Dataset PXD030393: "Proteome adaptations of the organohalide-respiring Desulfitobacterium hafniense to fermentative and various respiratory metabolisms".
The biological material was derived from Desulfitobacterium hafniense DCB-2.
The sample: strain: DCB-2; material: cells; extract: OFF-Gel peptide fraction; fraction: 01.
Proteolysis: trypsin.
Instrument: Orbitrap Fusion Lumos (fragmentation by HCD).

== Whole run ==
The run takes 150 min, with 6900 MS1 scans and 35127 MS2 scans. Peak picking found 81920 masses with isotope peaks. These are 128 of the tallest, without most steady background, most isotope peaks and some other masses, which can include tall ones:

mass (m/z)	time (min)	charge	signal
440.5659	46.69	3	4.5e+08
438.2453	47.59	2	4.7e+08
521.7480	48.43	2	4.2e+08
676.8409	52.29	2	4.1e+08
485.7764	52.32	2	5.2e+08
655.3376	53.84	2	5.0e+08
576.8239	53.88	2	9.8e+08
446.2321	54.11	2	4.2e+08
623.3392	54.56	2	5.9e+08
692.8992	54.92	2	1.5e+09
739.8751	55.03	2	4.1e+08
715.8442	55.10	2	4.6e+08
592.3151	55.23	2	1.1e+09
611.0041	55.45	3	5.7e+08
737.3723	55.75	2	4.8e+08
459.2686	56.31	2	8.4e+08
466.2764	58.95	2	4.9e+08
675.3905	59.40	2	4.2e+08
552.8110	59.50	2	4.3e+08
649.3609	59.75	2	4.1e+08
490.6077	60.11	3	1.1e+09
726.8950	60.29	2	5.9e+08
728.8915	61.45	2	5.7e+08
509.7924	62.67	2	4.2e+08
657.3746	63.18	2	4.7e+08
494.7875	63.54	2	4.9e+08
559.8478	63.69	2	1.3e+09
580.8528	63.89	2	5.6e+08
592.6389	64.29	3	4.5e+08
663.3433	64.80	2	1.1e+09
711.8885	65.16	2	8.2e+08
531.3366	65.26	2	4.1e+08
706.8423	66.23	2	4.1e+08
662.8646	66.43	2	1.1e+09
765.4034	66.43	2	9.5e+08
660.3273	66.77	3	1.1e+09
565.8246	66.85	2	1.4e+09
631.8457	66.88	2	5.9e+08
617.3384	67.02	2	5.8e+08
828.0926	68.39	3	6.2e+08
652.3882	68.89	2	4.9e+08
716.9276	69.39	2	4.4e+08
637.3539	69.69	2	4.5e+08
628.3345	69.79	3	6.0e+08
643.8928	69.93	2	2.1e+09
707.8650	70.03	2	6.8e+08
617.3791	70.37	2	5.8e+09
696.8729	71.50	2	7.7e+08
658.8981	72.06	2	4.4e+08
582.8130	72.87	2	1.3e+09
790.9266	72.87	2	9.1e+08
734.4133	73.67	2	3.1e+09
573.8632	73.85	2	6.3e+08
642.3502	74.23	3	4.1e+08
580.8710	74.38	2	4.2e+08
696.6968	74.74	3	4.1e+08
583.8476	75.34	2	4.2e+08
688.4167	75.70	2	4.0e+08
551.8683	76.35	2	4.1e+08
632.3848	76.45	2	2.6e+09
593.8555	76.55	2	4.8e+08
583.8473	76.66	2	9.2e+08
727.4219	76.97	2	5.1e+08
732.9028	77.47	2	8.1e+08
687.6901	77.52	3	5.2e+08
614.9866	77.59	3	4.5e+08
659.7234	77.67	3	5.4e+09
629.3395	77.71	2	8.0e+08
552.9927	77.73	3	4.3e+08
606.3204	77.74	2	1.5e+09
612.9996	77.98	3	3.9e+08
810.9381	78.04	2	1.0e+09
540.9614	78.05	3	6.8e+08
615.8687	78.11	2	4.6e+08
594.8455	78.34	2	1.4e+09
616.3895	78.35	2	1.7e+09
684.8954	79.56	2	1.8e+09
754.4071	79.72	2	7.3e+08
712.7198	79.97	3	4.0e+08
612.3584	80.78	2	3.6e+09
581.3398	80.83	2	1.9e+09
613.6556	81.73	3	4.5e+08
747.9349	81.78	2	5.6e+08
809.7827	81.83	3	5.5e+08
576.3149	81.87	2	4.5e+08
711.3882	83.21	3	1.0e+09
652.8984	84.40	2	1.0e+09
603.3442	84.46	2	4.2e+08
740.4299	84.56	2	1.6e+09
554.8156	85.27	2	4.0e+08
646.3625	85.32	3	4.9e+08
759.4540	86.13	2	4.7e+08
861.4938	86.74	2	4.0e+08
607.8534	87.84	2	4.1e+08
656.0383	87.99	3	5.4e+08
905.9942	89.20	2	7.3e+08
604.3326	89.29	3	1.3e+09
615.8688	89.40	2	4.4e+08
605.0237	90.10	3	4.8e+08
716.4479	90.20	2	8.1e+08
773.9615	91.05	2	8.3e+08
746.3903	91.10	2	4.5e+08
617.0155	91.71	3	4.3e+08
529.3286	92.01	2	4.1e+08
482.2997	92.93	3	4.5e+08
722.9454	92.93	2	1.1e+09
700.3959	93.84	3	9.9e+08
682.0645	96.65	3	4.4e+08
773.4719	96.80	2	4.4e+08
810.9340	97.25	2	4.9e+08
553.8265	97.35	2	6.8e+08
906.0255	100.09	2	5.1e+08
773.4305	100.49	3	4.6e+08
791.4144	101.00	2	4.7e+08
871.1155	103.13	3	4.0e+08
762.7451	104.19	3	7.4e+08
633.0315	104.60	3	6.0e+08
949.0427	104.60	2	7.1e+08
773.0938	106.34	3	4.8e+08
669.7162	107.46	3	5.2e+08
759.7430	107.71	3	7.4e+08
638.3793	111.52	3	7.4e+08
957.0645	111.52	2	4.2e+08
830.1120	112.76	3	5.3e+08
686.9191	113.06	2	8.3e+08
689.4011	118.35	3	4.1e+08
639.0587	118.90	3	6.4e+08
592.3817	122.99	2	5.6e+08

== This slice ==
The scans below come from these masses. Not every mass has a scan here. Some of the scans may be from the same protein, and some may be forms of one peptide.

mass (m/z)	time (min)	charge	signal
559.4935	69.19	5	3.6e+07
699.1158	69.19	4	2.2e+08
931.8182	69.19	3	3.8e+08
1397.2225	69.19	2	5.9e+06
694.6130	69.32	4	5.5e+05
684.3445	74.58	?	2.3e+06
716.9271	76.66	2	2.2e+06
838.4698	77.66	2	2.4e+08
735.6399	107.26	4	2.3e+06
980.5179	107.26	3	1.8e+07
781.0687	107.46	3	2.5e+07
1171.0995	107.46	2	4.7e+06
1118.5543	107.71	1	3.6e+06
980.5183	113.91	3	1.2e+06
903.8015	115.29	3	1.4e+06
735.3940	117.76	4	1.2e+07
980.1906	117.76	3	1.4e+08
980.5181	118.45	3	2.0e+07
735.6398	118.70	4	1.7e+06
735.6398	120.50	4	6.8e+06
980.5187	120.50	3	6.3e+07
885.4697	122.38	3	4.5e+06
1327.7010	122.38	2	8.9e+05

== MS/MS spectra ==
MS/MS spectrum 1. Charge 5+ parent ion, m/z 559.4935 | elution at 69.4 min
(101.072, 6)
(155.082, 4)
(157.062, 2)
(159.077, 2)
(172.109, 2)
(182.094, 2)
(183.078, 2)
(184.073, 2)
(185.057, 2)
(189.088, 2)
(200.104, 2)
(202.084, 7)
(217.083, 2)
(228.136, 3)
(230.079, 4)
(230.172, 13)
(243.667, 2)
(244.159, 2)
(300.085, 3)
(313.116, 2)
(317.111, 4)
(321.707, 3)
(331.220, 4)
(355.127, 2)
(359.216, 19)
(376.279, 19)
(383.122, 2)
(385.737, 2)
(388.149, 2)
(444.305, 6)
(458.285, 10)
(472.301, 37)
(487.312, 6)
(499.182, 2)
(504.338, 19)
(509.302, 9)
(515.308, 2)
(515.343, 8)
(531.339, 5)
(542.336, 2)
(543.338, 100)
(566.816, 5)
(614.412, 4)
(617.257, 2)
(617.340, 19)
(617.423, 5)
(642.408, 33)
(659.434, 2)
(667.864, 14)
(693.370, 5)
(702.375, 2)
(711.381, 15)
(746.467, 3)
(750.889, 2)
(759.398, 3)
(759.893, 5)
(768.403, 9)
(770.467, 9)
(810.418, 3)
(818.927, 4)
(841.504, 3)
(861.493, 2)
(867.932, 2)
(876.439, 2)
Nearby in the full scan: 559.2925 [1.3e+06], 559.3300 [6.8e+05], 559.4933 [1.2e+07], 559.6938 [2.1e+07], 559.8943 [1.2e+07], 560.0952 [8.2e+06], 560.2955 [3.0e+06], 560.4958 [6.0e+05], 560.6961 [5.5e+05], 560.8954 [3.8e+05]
Assignments:
- y1, 376.279
- y2, 504.338
- y3, 617.423
- y4, 746.467
- y5, 861.493
- y6²⁺, 509.302
- y7²⁺, 566.816
- y8²⁺, 617.340
- y9²⁺, 667.864
- y10²⁺, 711.381
- y11²⁺, 768.403
- y12²⁺, 818.927
- y13²⁺, 876.439
- b1, 359.216
- b2, 472.301
- b3, 543.338
- b4, 642.408
- b5, 770.467
- b6, 841.504
- y2-NH3, 487.312
- y2-NH3²⁺, 244.159
- y10-H2O²⁺, 702.375
- y11-H2O²⁺, 759.398
- y11-NH3²⁺, 759.893
- y12-NH3²⁺, 810.418
- y13-NH3²⁺, 867.932
- a1, 331.220
- a2, 444.305
- a3, 515.343
- a4, 614.412
- internal AS, 159.077
- internal QA-CO, 172.109
- internal SN-H2O, 184.073
- internal ST, 189.088
- internal QA, 200.104
- internal SN, 202.084
- internal DT, 217.083
- internal VQ, 228.136
- internal ND, 230.079
- internal SND, 317.111
- internal ASND, 388.149
- immonium Q, 101.072
- intact tag, 230.172
Candidate peptides:
* [TMT6plex]-ELAVQASNDTNSTTDRDEIQK[TMT6plex] (prob. 99%)

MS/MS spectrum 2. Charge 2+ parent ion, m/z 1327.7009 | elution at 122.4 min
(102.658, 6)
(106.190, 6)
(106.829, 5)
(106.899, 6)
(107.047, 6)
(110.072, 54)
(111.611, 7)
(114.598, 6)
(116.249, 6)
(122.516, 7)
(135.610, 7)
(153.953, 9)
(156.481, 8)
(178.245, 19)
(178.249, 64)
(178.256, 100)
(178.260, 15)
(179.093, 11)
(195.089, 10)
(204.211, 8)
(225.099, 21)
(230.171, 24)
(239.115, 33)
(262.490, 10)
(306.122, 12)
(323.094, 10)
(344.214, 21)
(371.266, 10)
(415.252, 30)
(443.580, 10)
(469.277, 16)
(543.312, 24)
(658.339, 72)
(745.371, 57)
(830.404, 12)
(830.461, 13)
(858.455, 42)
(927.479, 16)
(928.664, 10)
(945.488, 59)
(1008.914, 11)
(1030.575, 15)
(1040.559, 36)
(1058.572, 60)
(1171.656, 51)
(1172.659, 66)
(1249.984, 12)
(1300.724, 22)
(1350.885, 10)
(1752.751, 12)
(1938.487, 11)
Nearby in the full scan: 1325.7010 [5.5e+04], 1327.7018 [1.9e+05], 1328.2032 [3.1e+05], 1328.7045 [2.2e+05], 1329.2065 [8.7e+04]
Assignments:
- y4, 469.277
- b1, 344.214
- b2, 415.252
- b3, 543.312
- b4, 658.339
- b5, 745.371
- b6, 858.455
- b7, 945.488
- b8, 1058.572
- b9, 1171.656
- b7-H2O, 927.479
- b8-H2O, 1040.559
- a6, 830.461
- a8, 1030.575
- internal HS, 225.099
- internal TH, 239.115
- immonium H, 110.072
- intact tag, 230.171
- b9 iso1, 1172.659
Candidate peptides:
* [TMT6plex]-NAQDSISLIQTAEGALNETHSIL (prob. 90%)

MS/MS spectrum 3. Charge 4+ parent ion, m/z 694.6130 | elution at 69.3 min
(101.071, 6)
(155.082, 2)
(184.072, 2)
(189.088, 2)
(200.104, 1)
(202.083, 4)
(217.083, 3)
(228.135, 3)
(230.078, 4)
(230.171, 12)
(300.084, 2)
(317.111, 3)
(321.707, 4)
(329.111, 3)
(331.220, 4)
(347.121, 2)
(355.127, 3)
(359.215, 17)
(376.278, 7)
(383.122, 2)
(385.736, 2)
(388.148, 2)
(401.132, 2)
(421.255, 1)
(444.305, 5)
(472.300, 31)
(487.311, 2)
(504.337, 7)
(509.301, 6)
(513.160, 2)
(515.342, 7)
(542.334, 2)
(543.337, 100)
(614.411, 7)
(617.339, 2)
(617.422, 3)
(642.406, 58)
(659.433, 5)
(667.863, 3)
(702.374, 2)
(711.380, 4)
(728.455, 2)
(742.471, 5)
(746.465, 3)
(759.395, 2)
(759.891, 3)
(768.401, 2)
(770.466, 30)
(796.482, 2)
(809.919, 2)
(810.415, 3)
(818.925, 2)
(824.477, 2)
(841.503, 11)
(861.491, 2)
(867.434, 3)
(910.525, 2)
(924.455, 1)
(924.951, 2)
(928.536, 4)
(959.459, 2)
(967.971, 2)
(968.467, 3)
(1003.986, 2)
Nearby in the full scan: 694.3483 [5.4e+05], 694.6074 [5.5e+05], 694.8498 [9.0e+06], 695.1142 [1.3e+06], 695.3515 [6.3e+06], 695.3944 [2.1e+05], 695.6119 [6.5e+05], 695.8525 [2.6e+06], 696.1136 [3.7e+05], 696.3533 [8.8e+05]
Assignments:
- y1, 376.278
- y2, 504.337
- y3, 617.422
- y4, 746.465
- y5, 861.491
- y6²⁺, 509.301
- y8²⁺, 617.339
- y9²⁺, 667.863
- y10²⁺, 711.380
- y11²⁺, 768.401
- y12²⁺, 818.925
- y13²⁺, 867.434
- y14²⁺, 924.455
- y15²⁺, 967.971
- b1, 359.215
- b2, 472.300
- b3, 543.337
- b4, 642.406
- b5, 770.466
- b6, 841.503
- b7, 928.536
- y2-NH3, 487.311
- y4-H2O, 728.455
- y10-H2O²⁺, 702.374
- y11-H2O²⁺, 759.395
- y11-NH3²⁺, 759.891
- y12-H2O²⁺, 809.919
- y12-NH3²⁺, 810.415
- y15-NH3²⁺, 959.459
- b6-NH3, 824.477
- b7-H2O, 910.525
- a1, 331.220
- a2, 444.305
- a3, 515.342
- a4, 614.411
- a5, 742.471
- internal SN-H2O, 184.072
- internal ST, 189.088
- internal QA, 200.104
- internal SN, 202.083
- internal TD, 217.083
- internal VQ, 228.135
- immonium Q, 101.071
- intact tag, 230.171
- y14²⁺ iso1, 924.951
- y15²⁺ iso1, 968.467
Candidate peptides:
* [TMT6plex]-ELAVQASND[Dehydrated]TNSTTDRDEIQK[TMT6plex] (prob. 40%)
* [TMT6plex]-ELAVQASNDT[Dehydrated]NSTTDRDEIQK[TMT6plex] (prob. 35%)
* [TMT6plex]-ELAVQASNDTNS[Dehydrated]TTDRDEIQK[TMT6plex] (prob. 15%)
Localization is not certain.

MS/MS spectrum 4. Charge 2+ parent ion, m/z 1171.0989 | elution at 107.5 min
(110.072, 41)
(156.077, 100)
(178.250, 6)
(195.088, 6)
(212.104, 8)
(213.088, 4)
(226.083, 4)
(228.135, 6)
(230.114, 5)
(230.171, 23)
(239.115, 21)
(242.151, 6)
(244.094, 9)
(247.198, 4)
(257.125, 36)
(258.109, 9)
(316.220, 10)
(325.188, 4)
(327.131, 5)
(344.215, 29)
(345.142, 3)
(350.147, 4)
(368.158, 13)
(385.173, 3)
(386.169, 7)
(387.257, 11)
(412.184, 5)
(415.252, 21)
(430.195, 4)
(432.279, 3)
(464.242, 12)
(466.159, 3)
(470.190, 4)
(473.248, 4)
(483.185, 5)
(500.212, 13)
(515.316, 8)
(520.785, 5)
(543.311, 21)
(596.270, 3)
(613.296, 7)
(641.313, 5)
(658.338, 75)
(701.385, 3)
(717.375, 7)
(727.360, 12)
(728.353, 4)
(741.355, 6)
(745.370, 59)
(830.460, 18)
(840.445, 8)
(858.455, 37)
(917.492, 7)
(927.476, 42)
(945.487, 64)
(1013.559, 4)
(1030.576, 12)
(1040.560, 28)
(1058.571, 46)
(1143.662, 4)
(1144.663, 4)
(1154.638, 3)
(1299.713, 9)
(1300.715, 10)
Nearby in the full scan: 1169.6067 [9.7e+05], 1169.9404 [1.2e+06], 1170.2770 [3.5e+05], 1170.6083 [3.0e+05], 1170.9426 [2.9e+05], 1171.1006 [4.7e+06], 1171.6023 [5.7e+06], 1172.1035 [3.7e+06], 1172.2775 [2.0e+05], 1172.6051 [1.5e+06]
Relative to scan 2, the neutral mass is about 313.20 Da lighter. The peaks in common include scan 2's b1, b2, b3, b4, b5, b6, b7 and b8. Moved by the same mass: scan 2's y4 to 156.077 (y1 here).
Assignments:
- y1, 156.077
- y2, 257.125
- y3, 386.169
- y4, 500.212
- y5, 613.296
- y7, 741.355
- b1, 344.215
- b2, 415.252
- b3, 543.311
- b4, 658.338
- b5, 745.370
- b6, 858.455
- b7, 945.487
- b8, 1058.571
- b10, 1299.713
- y2-H2O, 239.115
- y3-H2O, 368.158
- y4-NH3, 483.185
- y5-NH3, 596.270
- b4-NH3, 641.313
- b5-H2O, 727.360
- b6-H2O, 840.445
- b7-H2O, 927.476
- b8-H2O, 1040.560
- b9-NH3, 1154.638
- a1, 316.220
- a2, 387.257
- a3, 515.316
- a5, 717.375
- a6, 830.460
- a7, 917.492
- a8, 1030.576
- internal QT-H2O, 212.104
- internal LN, 228.135
- internal QT, 230.114
- internal IQ, 242.151
- internal QD, 244.094
- internal AEG, 258.109
- internal NET-H2O, 327.131
- internal NET, 345.142
- internal QTAE, 430.195
- immonium H, 110.072
- intact tag, 230.171
- b10 iso1, 1300.715
Candidate peptides:
* [TMT6plex]-NAQDSISLIQTAEGALNETH (prob. 99%)

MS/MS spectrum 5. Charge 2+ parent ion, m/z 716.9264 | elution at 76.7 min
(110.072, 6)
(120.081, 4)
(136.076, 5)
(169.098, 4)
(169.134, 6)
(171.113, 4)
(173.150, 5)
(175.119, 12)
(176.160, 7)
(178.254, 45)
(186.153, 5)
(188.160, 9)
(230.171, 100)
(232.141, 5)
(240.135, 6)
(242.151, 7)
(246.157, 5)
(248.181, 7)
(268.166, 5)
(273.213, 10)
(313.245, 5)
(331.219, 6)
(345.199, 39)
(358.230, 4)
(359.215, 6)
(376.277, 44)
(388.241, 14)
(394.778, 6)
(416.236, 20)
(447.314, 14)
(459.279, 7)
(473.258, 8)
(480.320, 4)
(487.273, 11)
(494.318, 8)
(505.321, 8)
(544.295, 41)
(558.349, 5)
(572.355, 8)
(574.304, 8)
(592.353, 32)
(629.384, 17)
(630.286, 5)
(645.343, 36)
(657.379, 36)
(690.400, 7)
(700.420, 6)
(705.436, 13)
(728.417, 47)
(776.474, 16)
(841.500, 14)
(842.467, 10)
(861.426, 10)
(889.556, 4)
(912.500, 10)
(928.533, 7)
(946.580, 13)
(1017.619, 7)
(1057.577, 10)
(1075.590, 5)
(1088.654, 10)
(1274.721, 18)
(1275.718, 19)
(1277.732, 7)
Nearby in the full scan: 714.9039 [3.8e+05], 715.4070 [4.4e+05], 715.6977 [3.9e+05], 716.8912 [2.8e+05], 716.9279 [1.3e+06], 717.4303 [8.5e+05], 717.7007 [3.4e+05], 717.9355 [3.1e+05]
Assignments:
- y1, 376.277
- y2, 505.321
- y3, 592.353
- y4, 705.436
- y5, 776.474
- y6, 889.556
- y7, 946.580
- y8, 1017.619
- y9, 1088.654
- b1, 345.199
- b2, 416.236
- b3, 487.273
- b4, 544.295
- b5, 657.379
- b6, 728.417
- b7, 841.500
- b8, 928.533
- b9, 1057.577
- a2, 388.241
- a3, 459.279
- a5, 629.384
- a6, 700.420
- internal GL, 171.113
- internal AGL, 242.151
- intact tag, 230.171
Candidate peptides:
* [TMT6plex]-DAAGLAISEK[TMT6plex] (prob. 99%)

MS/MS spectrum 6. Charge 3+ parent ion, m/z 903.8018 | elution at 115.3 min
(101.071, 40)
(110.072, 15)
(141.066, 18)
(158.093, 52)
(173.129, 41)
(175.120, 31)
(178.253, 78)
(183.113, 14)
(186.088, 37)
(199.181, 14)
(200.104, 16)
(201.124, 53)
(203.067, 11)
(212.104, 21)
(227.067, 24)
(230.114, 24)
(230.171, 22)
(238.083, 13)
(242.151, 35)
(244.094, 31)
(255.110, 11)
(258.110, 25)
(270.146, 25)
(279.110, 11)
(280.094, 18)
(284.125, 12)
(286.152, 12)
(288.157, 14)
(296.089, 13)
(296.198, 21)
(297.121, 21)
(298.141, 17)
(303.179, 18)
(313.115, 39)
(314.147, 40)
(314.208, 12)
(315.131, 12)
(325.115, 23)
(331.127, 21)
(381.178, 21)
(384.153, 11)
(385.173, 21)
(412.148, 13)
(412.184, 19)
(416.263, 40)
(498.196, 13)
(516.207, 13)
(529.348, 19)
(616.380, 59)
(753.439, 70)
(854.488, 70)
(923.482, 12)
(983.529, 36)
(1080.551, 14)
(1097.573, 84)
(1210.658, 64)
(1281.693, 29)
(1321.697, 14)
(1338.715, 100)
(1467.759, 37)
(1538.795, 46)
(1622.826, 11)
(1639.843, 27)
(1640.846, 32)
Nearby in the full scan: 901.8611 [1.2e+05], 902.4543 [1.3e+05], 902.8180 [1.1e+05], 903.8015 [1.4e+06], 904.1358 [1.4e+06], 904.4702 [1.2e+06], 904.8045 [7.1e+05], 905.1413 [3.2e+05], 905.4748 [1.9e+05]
Assignments:
- y1, 175.120
- y2, 303.179
- y3, 416.263
- y4, 529.348
- y5, 616.380
- y6, 753.439
- y7, 854.488
- y8, 983.529
- y9, 1097.573
- y10, 1210.658
- y11, 1281.693
- y12, 1338.715
- y13, 1467.759
- y14, 1538.795
- y15, 1639.843
- b2, 186.088
- b3, 314.147
- b5, 516.207
- y9-NH3, 1080.551
- y12-NH3, 1321.697
- y15-NH3, 1622.826
- b3-NH3, 297.121
- b4-NH3, 412.148
- b5-H2O, 498.196
- a2, 158.093
- a3, 286.152
- internal SI-CO, 173.129
- internal SI-H2O, 183.113
- internal AQ, 200.104
- internal SI, 201.124
- internal DS, 203.067
- internal QT-H2O, 212.104
- internal QT, 230.114
- internal IQ, 242.151
- internal QD, 244.094
- internal AEG, 258.110
- internal SIS-H2O, 270.146
- internal SIS, 288.157
- internal ISL-H2O, 296.198
- internal QDS-H2O, 313.115
- internal ISL, 314.208
- internal AQD, 315.131
- internal QDS, 331.127
- immonium Q, 101.071
- immonium H, 110.072
- y15 iso1, 1640.846
Candidate peptides:
* NAQDSISLIQTAEGALNETHSILQR (prob. 99%)

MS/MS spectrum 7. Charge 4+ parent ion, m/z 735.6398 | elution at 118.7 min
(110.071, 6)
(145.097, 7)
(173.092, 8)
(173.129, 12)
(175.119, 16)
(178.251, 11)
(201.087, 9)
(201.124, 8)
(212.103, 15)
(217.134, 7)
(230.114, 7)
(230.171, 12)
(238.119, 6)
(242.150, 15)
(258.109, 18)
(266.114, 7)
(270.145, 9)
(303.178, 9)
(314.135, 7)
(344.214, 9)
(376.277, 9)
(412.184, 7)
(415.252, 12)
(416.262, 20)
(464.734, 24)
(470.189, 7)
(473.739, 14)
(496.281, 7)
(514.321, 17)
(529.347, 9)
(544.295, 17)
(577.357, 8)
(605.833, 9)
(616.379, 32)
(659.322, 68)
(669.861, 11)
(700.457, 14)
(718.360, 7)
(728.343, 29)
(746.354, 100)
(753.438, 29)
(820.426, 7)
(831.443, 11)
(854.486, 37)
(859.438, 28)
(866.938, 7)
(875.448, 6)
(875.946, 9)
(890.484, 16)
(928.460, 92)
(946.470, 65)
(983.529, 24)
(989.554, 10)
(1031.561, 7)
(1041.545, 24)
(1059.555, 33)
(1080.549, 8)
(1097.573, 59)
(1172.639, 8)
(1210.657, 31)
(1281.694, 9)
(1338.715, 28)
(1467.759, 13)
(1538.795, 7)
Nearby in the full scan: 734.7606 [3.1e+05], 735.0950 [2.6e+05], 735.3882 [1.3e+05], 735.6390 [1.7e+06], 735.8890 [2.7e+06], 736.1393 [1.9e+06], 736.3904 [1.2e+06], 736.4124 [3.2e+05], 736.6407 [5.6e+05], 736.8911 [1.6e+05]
Against scan 6, this peptide measures about 230.15 Da heavier. The peaks in common include that scan's y7, y8, y9, y10, y11, y12, y13 and y14. Shifted by that mass: scan 6's b3 to 544.295, b5 to 746.354.
Assignments:
- y1, 175.119
- y2, 303.178
- y3, 416.262
- y4, 529.347
- y5, 616.379
- y6, 753.438
- y7, 854.486
- y8, 983.529
- y9, 1097.573
- y10, 1210.657
- y10²⁺, 605.833
- y11, 1281.694
- y12, 1338.715
- y12²⁺, 669.861
- y13, 1467.759
- y14, 1538.795
- y15²⁺, 820.426
- b1, 344.214
- b2, 415.252
- b3, 544.295
- b4, 659.322
- b5, 746.354
- b6, 859.438
- b7, 946.470
- b8, 1059.555
- b9, 1172.639
- y9-NH3, 1080.549
- y16-H2O²⁺, 875.448
- y16-NH3²⁺, 875.946
- b5-H2O, 728.343
- b7-H2O, 928.460
- b8-H2O, 1041.545
- a5, 718.360
- a6, 831.443
- a8, 1031.561
- internal TA-CO, 145.097
- internal TA, 173.092
- internal SI-CO, 173.129
- internal AQ[Deamidated], 201.087
- internal SI, 201.124
- internal QT-H2O, 212.103
- internal QT, 230.114
- internal IQ, 242.150
- internal AEG, 258.109
- immonium H, 110.071
- intact tag, 230.171
Candidate peptides:
* [TMT6plex]-NAQ[Deamidated]DSISLIQTAEGALNETHSILQR (prob. 99%)

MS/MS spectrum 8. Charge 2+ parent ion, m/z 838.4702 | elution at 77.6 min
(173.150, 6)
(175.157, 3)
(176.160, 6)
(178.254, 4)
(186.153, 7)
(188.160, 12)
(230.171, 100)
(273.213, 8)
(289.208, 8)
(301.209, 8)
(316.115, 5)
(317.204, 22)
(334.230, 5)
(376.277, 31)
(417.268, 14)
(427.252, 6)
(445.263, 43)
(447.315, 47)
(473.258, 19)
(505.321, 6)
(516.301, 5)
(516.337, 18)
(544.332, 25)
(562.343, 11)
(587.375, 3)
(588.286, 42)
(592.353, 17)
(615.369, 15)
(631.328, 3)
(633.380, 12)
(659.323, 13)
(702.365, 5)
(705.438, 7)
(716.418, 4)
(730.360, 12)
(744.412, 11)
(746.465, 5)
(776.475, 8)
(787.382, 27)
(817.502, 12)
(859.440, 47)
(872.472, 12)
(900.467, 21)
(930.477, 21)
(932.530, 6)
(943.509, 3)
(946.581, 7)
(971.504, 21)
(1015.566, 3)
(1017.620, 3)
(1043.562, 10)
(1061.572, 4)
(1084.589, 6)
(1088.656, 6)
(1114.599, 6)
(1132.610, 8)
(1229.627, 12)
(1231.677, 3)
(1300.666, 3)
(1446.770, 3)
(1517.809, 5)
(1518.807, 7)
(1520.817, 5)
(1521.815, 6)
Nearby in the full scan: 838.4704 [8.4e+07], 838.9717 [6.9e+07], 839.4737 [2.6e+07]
Compared with scan 5, this peptide measures about 243.09 Da heavier. The peaks in common include scan 5's y1, y2, y3, y4, y5, y7, y8 and y9. Moved by the same mass: that scan's b1 to 588.286 (b4 here), b2 to 659.323 (b5 here), b3 to 730.360 (b6 here), b4 to 787.382 (b7 here), b5 to 900.467 (b8 here).
Assignments:
- y1, 376.277
- y2, 505.321
- y3, 592.353
- y4, 705.438
- y5, 776.475
- y7, 946.581
- y8, 1017.620
- y9, 1088.656
- b1, 301.209
- b3, 473.258
- b4, 588.286
- b5, 659.323
- b6, 730.360
- b7, 787.382
- b8, 900.467
- b9, 971.504
- b10, 1084.589
- b12, 1300.666
- a1, 273.213
- a3, 445.263
- a5, 631.328
- a6, 702.365
- a8, 872.472
- a9, 943.509
- intact tag, 230.171
Candidate peptides:
* [TMT6plex]-AGDDAAGLAISEK[TMT6plex] (prob. 99%)
Looks chimeric with: [TMT6plex]-SQVAEDALADAK[TMT6plex]/2 at m/z 838.47, with y2 447.315, b3 544.332, y3 562.343, b4 615.369, y4 633.380, b5 744.412, y5 746.465, y6 817.502, b6 859.440, b7 930.477, y7 932.530, b8 1043.562, y8 1061.572, b9 1114.599, y9 1132.610, b10 1229.627, y10 1231.677

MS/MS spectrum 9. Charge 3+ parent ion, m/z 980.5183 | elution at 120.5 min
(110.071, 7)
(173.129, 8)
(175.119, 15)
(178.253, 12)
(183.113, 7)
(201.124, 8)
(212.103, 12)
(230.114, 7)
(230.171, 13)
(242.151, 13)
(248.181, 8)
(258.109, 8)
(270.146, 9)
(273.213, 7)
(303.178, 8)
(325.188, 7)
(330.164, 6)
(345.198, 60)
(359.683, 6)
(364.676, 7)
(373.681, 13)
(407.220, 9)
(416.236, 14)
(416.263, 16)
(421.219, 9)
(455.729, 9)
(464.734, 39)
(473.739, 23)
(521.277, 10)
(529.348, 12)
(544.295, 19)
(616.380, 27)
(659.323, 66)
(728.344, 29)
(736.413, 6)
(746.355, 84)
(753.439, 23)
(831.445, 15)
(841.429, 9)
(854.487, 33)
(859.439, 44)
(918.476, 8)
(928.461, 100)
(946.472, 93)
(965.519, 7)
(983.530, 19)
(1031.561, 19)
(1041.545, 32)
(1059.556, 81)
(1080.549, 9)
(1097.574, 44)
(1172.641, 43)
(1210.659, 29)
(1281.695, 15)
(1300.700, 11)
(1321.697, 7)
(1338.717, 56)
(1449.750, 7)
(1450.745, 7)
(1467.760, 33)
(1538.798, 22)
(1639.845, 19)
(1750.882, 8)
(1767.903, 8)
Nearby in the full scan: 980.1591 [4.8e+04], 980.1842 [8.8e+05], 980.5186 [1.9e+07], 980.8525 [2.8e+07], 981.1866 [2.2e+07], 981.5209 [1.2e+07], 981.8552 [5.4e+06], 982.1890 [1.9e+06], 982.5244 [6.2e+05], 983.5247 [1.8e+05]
Same neutral mass as scan 7, in a different charge state, but 2 min later. A modification may sit on another residue here, which would move the fragments between the two sites. Shared peaks include scan 7's y7, y8, y9, y10, y11, y12, y13 and y14.
Assignments:
- y1, 175.119
- y2, 303.178
- y3, 416.263
- y4, 529.348
- y5, 616.380
- y6, 753.439
- y7, 854.487
- y8, 983.530
- y9, 1097.574
- y10, 1210.659
- y11, 1281.695
- y12, 1338.717
- y13, 1467.760
- y14, 1538.798
- y15, 1639.845
- y16, 1767.903
- b1, 345.198
- b2, 416.236
- b3, 544.295
- b4, 659.323
- b5, 746.355
- b6, 859.439
- b7, 946.472
- b8, 1059.556
- b9, 1172.641
- b10, 1300.700
- y6-NH3, 736.413
- y8-H2O, 965.519
- y9-NH3, 1080.549
- y12-NH3, 1321.697
- y13-H2O, 1449.750
- y13-NH3, 1450.745
- y16-NH3, 1750.882
- b5-H2O, 728.344
- b6-H2O, 841.429
- b7-H2O, 928.461
- b8-H2O, 1041.545
- a6, 831.445
- a7, 918.476
- a8, 1031.561
- internal SI-CO, 173.129
- internal SI-H2O, 183.113
- internal SI, 201.124
- internal QT-H2O, 212.103
- internal QT, 230.114
- internal IQ, 242.151
- internal AEG, 258.109
- immonium H, 110.071
- intact tag, 230.171
Candidate peptides:
* [TMT6plex]-N[Deamidated]AQDSISLIQTAEGALNETHSILQR (prob. 99%)

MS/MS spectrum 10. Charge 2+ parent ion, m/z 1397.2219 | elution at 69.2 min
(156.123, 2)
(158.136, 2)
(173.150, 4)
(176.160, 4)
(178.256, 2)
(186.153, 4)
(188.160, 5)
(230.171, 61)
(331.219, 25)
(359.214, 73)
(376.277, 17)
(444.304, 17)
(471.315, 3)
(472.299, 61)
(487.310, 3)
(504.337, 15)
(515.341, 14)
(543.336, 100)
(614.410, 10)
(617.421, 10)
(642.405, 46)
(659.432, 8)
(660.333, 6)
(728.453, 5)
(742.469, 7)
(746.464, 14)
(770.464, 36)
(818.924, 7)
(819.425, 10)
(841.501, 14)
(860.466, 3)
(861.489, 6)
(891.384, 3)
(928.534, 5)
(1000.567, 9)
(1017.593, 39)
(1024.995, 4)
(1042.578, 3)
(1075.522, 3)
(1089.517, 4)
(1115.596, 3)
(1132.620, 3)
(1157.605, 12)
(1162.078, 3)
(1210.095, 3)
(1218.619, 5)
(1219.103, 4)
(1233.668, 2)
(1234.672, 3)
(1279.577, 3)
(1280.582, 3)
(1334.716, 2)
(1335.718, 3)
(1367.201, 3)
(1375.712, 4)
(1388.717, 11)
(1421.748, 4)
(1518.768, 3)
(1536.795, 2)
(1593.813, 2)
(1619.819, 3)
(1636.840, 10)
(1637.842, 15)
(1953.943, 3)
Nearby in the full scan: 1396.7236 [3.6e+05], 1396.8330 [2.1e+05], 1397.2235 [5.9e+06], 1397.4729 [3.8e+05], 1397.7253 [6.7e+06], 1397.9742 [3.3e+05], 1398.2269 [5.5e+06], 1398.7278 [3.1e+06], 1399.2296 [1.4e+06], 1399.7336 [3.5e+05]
The same neutral mass as scan 1, in a different charge state and at about the same time. Shared peaks include scan 1's b5, b6, y1, y2, y3, y4, y5 and y12²⁺.
Assignments:
- y1, 376.277
- y2, 504.337
- y3, 617.421
- y4, 746.464
- y5, 861.489
- y6, 1017.593
- y7, 1132.620
- y8, 1233.668
- y9, 1334.716
- y10, 1421.748
- y12, 1636.840
- y12²⁺, 818.924
- b1, 359.214
- b2, 472.299
- b3, 543.336
- b4, 642.405
- b5, 770.464
- b6, 841.501
- b7, 928.534
- b8, 1042.578
- b9, 1157.605
- y2-NH3, 487.310
- y4-H2O, 728.453
- y6-NH3, 1000.567
- y7-NH3, 1115.596
- y11-NH3, 1518.768
- y12-NH3, 1619.819
- a1, 331.219
- a2, 444.304
- a3, 515.341
- a4, 614.410
- a5, 742.469
- prec-NH3²⁺, 1388.717
- intact tag, 230.171
- y12²⁺ iso1, 819.425
- y8 iso1, 1234.672
- y9 iso1, 1335.718
- y12 iso1, 1637.842
Candidate peptides:
* [TMT6plex]-ELAVQASNDTNSTTDRDEIQK[TMT6plex] (prob. 99%)

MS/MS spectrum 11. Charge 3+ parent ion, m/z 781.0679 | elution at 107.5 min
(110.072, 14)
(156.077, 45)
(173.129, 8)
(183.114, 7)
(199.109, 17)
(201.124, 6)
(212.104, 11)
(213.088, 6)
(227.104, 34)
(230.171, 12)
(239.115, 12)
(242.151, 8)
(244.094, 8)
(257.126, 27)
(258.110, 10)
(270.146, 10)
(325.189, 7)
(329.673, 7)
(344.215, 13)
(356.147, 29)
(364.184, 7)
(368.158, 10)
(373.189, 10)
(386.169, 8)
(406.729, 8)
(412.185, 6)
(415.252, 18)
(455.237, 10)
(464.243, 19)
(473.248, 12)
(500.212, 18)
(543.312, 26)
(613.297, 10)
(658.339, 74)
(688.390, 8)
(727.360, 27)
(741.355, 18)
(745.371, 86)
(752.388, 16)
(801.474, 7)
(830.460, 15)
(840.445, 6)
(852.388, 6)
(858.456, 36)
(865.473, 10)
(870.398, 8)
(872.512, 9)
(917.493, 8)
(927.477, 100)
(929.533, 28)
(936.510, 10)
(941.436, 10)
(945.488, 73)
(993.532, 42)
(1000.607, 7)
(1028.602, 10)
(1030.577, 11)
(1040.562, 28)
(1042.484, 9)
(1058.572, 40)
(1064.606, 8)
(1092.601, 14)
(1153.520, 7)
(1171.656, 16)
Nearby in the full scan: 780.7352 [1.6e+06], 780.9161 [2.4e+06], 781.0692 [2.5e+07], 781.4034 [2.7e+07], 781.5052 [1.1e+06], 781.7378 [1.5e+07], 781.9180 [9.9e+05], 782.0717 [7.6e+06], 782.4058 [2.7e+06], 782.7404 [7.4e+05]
Same neutral mass as scan 4, in a different charge state and at about the same time. The peaks in common include scan 4's b7, b8, y1, y2, y3, y4, y5 and y7.
Assignments:
- y1, 156.077
- y2, 257.126
- y3, 386.169
- y4, 500.212
- y5, 613.297
- y7, 741.355
- y8, 870.398
- y9, 941.436
- y10, 1042.484
- b1, 344.215
- b2, 415.252
- b3, 543.312
- b4, 658.339
- b5, 745.371
- b6, 858.456
- b7, 945.488
- b8, 1058.572
- b9, 1171.656
- y2-H2O, 239.115
- y3-H2O, 368.158
- y8-H2O, 852.388
- y11-NH3, 1153.520
- b5-H2O, 727.360
- b6-H2O, 840.445
- b7-H2O, 927.477
- b8-H2O, 1040.562
- a6, 830.460
- a7, 917.493
- a8, 1030.577
- internal SI-CO, 173.129
- internal SI-H2O, 183.114
- internal SI, 201.124
- internal IQ, 242.151
- internal QD, 244.094
- internal AEG, 258.110
- immonium H, 110.072
- intact tag, 230.171
Candidate peptides:
* [TMT6plex]-NAQDSISLIQTAEGALNETH (prob. 99%)

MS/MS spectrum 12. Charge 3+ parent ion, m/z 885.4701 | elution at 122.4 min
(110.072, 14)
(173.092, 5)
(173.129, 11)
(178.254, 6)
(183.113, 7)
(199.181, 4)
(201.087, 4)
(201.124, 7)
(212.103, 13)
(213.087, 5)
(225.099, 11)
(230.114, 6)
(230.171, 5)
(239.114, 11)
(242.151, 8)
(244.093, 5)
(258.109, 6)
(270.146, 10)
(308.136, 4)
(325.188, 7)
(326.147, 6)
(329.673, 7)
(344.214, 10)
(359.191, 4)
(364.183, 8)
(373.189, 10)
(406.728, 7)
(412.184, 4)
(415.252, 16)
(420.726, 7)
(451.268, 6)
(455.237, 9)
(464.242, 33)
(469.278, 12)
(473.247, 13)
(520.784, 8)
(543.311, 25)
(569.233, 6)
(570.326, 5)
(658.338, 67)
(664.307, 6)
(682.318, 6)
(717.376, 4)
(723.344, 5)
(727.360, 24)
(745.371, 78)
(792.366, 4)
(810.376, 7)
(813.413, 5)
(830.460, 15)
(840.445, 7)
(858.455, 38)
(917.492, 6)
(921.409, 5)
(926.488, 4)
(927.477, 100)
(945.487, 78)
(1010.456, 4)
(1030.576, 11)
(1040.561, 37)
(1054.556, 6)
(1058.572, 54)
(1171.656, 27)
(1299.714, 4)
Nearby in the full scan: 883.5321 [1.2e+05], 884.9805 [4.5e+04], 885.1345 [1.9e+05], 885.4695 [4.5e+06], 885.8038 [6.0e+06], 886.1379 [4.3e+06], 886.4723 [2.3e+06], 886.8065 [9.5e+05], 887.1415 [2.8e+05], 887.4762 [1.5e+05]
Same neutral mass as scan 2, at another charge and at about the same time. Recurring here: scan 2's b3, b4, b5, b6, b7, b8, b9 and y4.
Assignments:
- y4, 469.278
- y5, 570.326
- y7, 813.413
- y10, 1054.556
- b1, 344.214
- b2, 415.252
- b3, 543.311
- b4, 658.338
- b5, 745.371
- b6, 858.455
- b7, 945.487
- b8, 1058.572
- b9, 1171.656
- b10, 1299.714
- y4-H2O, 451.268
- y8-NH3²⁺, 455.237
- b5-H2O, 727.360
- b6-H2O, 840.445
- b7-H2O, 927.477
- b8-H2O, 1040.561
- a5, 717.376
- a6, 830.460
- a7, 917.492
- a8, 1030.576
- internal TA, 173.092
- internal SI-CO, 173.129
- internal SI-H2O, 183.113
- internal AE, 201.087
- internal SI, 201.124
- internal QT-H2O, 212.103
- internal HS, 225.099
- internal QT, 230.114
- internal TH, 239.114
- internal IQ, 242.151
- internal QD, 244.093
- internal AEG, 258.109
- internal THS-H2O, 308.136
- internal THS, 326.147
- immonium H, 110.072
- intact tag, 230.171
Candidate peptides:
* [TMT6plex]-NAQDSISLIQTAEGALNETHSIL (prob. 99%)

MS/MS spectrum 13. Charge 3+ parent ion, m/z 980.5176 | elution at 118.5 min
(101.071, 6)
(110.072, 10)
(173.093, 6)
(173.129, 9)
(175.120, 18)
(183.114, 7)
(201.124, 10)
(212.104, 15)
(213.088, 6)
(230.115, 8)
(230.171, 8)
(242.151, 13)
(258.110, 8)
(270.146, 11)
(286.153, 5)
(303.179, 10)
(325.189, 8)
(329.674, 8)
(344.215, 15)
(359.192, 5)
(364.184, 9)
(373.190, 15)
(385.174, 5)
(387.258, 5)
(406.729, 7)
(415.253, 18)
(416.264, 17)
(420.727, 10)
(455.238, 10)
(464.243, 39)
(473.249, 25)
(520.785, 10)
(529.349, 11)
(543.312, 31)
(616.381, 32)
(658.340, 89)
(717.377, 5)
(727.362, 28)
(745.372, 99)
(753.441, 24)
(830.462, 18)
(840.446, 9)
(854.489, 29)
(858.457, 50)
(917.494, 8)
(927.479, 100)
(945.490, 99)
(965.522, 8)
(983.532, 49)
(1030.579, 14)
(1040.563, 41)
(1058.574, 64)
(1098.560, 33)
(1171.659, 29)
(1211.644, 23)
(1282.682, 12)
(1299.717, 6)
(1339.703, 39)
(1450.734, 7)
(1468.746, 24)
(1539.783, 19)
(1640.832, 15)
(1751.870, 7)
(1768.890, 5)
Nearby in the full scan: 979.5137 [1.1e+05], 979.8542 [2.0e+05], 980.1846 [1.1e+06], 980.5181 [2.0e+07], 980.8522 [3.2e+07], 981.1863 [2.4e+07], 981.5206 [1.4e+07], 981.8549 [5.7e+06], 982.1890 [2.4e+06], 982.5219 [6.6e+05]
The same neutral mass as scan 7, at another charge and at about the same time. A modification may sit on another residue here, which would move the fragments between the two sites. Shared peaks include scan 7's y1, y2, y3, y4, y5, y6, y7 and y8.
Assignments:
- y1, 175.120
- y2, 303.179
- y3, 416.264
- y4, 529.349
- y5, 616.381
- y6, 753.441
- y7, 854.489
- y8, 983.532
- y9, 1098.560
- y10, 1211.644
- y11, 1282.682
- y12, 1339.703
- y13, 1468.746
- y14, 1539.783
- y15, 1640.832
- y16, 1768.890
- b1, 344.215
- b2, 415.253
- b3, 543.312
- b4, 658.340
- b5, 745.372
- b6, 858.457
- b7, 945.490
- b8, 1058.574
- b9, 1171.659
- b10, 1299.717
- y2-NH3, 286.153
- y8-H2O, 965.522
- y13-H2O, 1450.734
- y16-NH3, 1751.870
- b5-H2O, 727.362
- b6-H2O, 840.446
- b7-H2O, 927.479
- b8-H2O, 1040.563
- a2, 387.258
- a5, 717.377
- a6, 830.462
- a7, 917.494
- a8, 1030.579
- internal TA, 173.093
- internal SI-CO, 173.129
- internal SI-H2O, 183.114
- internal SI, 201.124
- internal QT-H2O, 212.104
- internal QT, 230.115
- internal IQ, 242.151
- internal AEG, 258.110
- immonium Q, 101.071
- immonium H, 110.072
- intact tag, 230.171
Candidate peptides:
* [TMT6plex]-NAQDSISLIQTAEGALN[Deamidated]ETHSILQR (prob. 99%)

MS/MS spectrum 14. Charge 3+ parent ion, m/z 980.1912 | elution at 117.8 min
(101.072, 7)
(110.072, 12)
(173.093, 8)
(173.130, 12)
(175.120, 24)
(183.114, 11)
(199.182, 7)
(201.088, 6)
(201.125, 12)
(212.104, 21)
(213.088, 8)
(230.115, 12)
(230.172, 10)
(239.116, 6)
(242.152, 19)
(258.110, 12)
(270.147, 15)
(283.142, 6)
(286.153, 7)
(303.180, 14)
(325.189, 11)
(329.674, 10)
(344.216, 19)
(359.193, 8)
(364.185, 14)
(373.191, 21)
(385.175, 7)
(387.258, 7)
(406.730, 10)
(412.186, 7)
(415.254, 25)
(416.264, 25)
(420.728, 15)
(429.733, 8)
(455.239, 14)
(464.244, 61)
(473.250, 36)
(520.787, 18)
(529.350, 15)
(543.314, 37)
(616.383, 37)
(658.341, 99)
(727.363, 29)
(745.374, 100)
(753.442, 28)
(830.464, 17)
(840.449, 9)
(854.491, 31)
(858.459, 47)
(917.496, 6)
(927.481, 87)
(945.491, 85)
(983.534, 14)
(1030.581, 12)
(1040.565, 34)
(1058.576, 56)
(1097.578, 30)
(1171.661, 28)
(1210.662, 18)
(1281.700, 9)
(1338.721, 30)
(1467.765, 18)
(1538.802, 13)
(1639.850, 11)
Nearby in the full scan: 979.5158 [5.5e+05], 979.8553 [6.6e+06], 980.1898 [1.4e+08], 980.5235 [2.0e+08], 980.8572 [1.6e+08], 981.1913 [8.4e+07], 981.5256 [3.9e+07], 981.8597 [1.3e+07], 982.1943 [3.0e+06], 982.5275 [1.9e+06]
Against scan 6, the neutral mass is about 229.17 Da heavier. Shared peaks include that scan's y8, y9, y10, y11, y12, y13, y14 and y15. Shifted by that mass: scan 6's b2 to 415.254, b3 to 543.314, b5 to 745.374.
Assignments:
- y1, 175.120
- y2, 303.180
- y3, 416.264
- y4, 529.350
- y5, 616.383
- y6, 753.442
- y7, 854.491
- y8, 983.534
- y9, 1097.578
- y10, 1210.662
- y11, 1281.700
- y12, 1338.721
- y13, 1467.765
- y14, 1538.802
- y15, 1639.850
- b1, 344.216
- b2, 415.254
- b3, 543.314
- b4, 658.341
- b5, 745.374
- b6, 858.459
- b7, 945.491
- b8, 1058.576
- b9, 1171.661
- y2-NH3, 286.153
- b5-H2O, 727.363
- b6-H2O, 840.449
- b7-H2O, 927.481
- b8-H2O, 1040.565
- a2, 387.258
- a6, 830.464
- a7, 917.496
- a8, 1030.581
- internal TA, 173.093
- internal SI-CO, 173.130
- internal SI-H2O, 183.114
- internal AE, 201.088
- internal SI, 201.125
- internal QT-H2O, 212.104
- internal QT, 230.115
- internal TH, 239.116
- internal IQ, 242.152
- internal AEG, 258.110
- immonium Q, 101.072
- immonium H, 110.072
- intact tag, 230.172
Candidate peptides:
* [TMT6plex]-NAQDSISLIQTAEGALNETHSILQR (prob. 99%)

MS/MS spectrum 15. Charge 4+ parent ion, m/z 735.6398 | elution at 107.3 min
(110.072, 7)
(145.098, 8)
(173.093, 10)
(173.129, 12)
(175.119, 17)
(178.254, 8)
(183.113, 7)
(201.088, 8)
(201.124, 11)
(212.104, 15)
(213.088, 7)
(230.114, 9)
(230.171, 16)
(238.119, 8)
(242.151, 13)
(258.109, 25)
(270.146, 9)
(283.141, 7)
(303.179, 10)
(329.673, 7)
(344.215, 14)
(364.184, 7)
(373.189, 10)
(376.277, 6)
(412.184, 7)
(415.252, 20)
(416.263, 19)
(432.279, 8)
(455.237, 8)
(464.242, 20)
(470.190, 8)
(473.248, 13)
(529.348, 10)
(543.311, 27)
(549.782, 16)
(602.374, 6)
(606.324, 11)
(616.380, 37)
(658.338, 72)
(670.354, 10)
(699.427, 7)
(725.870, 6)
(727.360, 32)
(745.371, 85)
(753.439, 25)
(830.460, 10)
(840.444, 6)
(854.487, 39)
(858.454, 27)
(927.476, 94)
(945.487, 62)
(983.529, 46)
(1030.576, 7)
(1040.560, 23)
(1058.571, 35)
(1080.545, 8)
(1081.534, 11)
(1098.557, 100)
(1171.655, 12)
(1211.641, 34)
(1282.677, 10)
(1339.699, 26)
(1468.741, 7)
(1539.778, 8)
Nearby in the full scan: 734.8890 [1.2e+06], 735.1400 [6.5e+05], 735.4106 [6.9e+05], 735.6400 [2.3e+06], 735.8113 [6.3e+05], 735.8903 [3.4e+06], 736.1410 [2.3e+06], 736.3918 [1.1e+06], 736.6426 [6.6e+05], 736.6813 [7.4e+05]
The same precursor as scan 7, but 11 min earlier. A modification may sit on another residue here, which would move the fragments between the two sites. Recurring here: that scan's y1, y2, y3, y4, y5, y6, y7 and y8.
Assignments:
- y1, 175.119
- y2, 303.179
- y3, 416.263
- y4, 529.348
- y5, 616.380
- y6, 753.439
- y7, 854.487
- y8, 983.529
- y9, 1098.557
- y9²⁺, 549.782
- y10, 1211.641
- y10²⁺, 606.324
- y11, 1282.677
- y12, 1339.699
- y12²⁺, 670.354
- y13, 1468.741
- y14, 1539.778
- b1, 344.215
- b2, 415.252
- b3, 543.311
- b4, 658.338
- b5, 745.371
- b6, 858.454
- b7, 945.487
- b8, 1058.571
- b9, 1171.655
- y9-H2O, 1080.545
- y9-NH3, 1081.534
- y13-H2O²⁺, 725.870
- b5-H2O, 727.360
- b6-H2O, 840.444
- b7-H2O, 927.476
- b8-H2O, 1040.560
- a6, 830.460
- a8, 1030.576
- internal TA-CO, 145.098
- internal TA, 173.093
- internal SI-CO, 173.129
- internal SI-H2O, 183.113
- internal AE, 201.088
- internal SI, 201.124
- internal QT-H2O, 212.104
- internal QT, 230.114
- internal IQ, 242.151
- internal AEG, 258.109
- immonium H, 110.072
- intact tag, 230.171
Candidate peptides:
* [TMT6plex]-NAQDSISLIQTAEGALN[Deamidated]ETHSILQR (prob. 99%)

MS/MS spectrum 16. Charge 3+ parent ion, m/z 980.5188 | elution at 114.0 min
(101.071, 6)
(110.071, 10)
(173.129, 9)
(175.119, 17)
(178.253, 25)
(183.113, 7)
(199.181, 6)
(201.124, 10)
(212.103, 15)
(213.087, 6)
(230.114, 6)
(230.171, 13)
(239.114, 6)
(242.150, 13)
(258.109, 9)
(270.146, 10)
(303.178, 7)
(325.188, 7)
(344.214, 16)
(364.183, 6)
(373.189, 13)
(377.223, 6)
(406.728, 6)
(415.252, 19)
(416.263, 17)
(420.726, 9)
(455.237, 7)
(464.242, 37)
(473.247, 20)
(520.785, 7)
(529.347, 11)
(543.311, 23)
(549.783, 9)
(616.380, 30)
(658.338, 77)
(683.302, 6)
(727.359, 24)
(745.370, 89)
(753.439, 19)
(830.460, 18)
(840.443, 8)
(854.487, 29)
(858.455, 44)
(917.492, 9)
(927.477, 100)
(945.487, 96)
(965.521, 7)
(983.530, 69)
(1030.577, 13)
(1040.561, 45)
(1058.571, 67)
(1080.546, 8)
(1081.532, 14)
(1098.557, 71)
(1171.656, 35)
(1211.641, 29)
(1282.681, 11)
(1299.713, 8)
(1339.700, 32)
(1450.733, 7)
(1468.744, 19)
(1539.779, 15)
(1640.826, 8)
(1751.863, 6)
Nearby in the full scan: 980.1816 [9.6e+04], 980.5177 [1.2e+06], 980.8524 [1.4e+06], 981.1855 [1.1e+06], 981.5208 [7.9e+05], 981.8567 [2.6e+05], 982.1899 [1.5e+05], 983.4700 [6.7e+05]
The same precursor as scan 9, but 7 min earlier. A modification may sit on another residue here, which would move the fragments between the two sites. Shared peaks include that scan's y1, y2, y3, y4, y5, y6, y7 and y8.
Assignments:
- y1, 175.119
- y2, 303.178
- y3, 416.263
- y4, 529.347
- y5, 616.380
- y6, 753.439
- y6²⁺, 377.223
- y7, 854.487
- y8, 983.530
- y9, 1098.557
- y9²⁺, 549.783
- y10, 1211.641
- y11, 1282.681
- y12, 1339.700
- y13, 1468.744
- y14, 1539.779
- y15, 1640.826
- b1, 344.214
- b2, 415.252
- b3, 543.311
- b4, 658.338
- b5, 745.370
- b6, 858.455
- b7, 945.487
- b8, 1058.571
- b9, 1171.656
- b10, 1299.713
- y8-H2O, 965.521
- y9-H2O, 1080.546
- y9-NH3, 1081.532
- y13-H2O, 1450.733
- y16-NH3, 1751.863
- b5-H2O, 727.359
- b6-H2O, 840.443
- b7-H2O, 927.477
- b8-H2O, 1040.561
- a6, 830.460
- a7, 917.492
- a8, 1030.577
- internal SI-CO, 173.129
- internal SI-H2O, 183.113
- internal SI, 201.124
- internal QT-H2O, 212.103
- internal QT, 230.114
- internal TH, 239.114
- internal IQ, 242.150
- internal AEG, 258.109
- immonium Q, 101.071
- immonium H, 110.071
- intact tag, 230.171
Candidate peptides:
* [TMT6plex]-NAQDSISLIQTAEGALN[Deamidated]ETHSILQR (prob. 99%)

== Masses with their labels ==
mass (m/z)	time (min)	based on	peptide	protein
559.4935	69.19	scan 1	[TMT6plex]-ELAVQASNDTNSTTDRDEIQK[TMT6plex]	Flagellin (B8FTV4)
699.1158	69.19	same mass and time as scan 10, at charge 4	[TMT6plex]-ELAVQASNDTNSTTDRDEIQK[TMT6plex]	Flagellin (B8FTV4)
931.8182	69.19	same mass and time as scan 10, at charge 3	[TMT6plex]-ELAVQASNDTNSTTDRDEIQK[TMT6plex]	Flagellin (B8FTV4)
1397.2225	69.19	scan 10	[TMT6plex]-ELAVQASNDTNSTTDRDEIQK[TMT6plex]	Flagellin (B8FTV4)
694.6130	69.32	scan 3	[TMT6plex]-ELAVQASND[Dehydrated]TNSTTDRDEIQK[TMT6plex] (site uncertain)	Flagellin (B8FTV4)
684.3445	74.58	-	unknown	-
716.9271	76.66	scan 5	[TMT6plex]-DAAGLAISEK[TMT6plex]	Flagellin (B8FTV4)
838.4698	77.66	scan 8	[TMT6plex]-AGDDAAGLAISEK[TMT6plex]	Flagellin (B8FTV4)
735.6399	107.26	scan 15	[TMT6plex]-NAQDSISLIQTAEGALN[Deamidated]ETHSILQR	Flagellin (B8FTV4)
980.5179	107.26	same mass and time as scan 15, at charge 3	[TMT6plex]-NAQDSISLIQTAEGALN[Deamidated]ETHSILQR	Flagellin (B8FTV4)
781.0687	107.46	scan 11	[TMT6plex]-NAQDSISLIQTAEGALNETH	Flagellin (B8FTV4)
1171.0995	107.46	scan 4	[TMT6plex]-NAQDSISLIQTAEGALNETH	Flagellin (B8FTV4)
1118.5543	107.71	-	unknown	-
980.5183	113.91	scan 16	[TMT6plex]-NAQDSISLIQTAEGALN[Deamidated]ETHSILQR	Flagellin (B8FTV4)
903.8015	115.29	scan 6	NAQDSISLIQTAEGALNETHSILQR	Flagellin (B8FTV4)
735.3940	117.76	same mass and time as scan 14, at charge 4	[TMT6plex]-NAQDSISLIQTAEGALNETHSILQR	Flagellin (B8FTV4)
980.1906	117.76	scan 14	[TMT6plex]-NAQDSISLIQTAEGALNETHSILQR	Flagellin (B8FTV4)
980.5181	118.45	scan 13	[TMT6plex]-NAQDSISLIQTAEGALN[Deamidated]ETHSILQR	Flagellin (B8FTV4)
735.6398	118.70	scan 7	[TMT6plex]-NAQ[Deamidated]DSISLIQTAEGALNETHSILQR	Flagellin (B8FTV4)
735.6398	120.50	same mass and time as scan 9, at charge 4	[TMT6plex]-N[Deamidated]AQDSISLIQTAEGALNETHSILQR	Flagellin (B8FTV4)
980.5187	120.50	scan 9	[TMT6plex]-N[Deamidated]AQDSISLIQTAEGALNETHSILQR	Flagellin (B8FTV4)
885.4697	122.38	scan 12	[TMT6plex]-NAQDSISLIQTAEGALNETHSIL	Flagellin (B8FTV4)
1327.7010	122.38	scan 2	[TMT6plex]-NAQDSISLIQTAEGALNETHSIL	Flagellin (B8FTV4)

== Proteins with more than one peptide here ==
- Scans 1, 2, 3, 4, 5, 6, 7, 8, 9, 10, 11, 12, 13, 14, 15 and 16: 6 peptides of Flagellin (Dhaf_4189, B8FTV4). These scans cover residues 39-51, 65-89 and 92-112 of its 385 residues.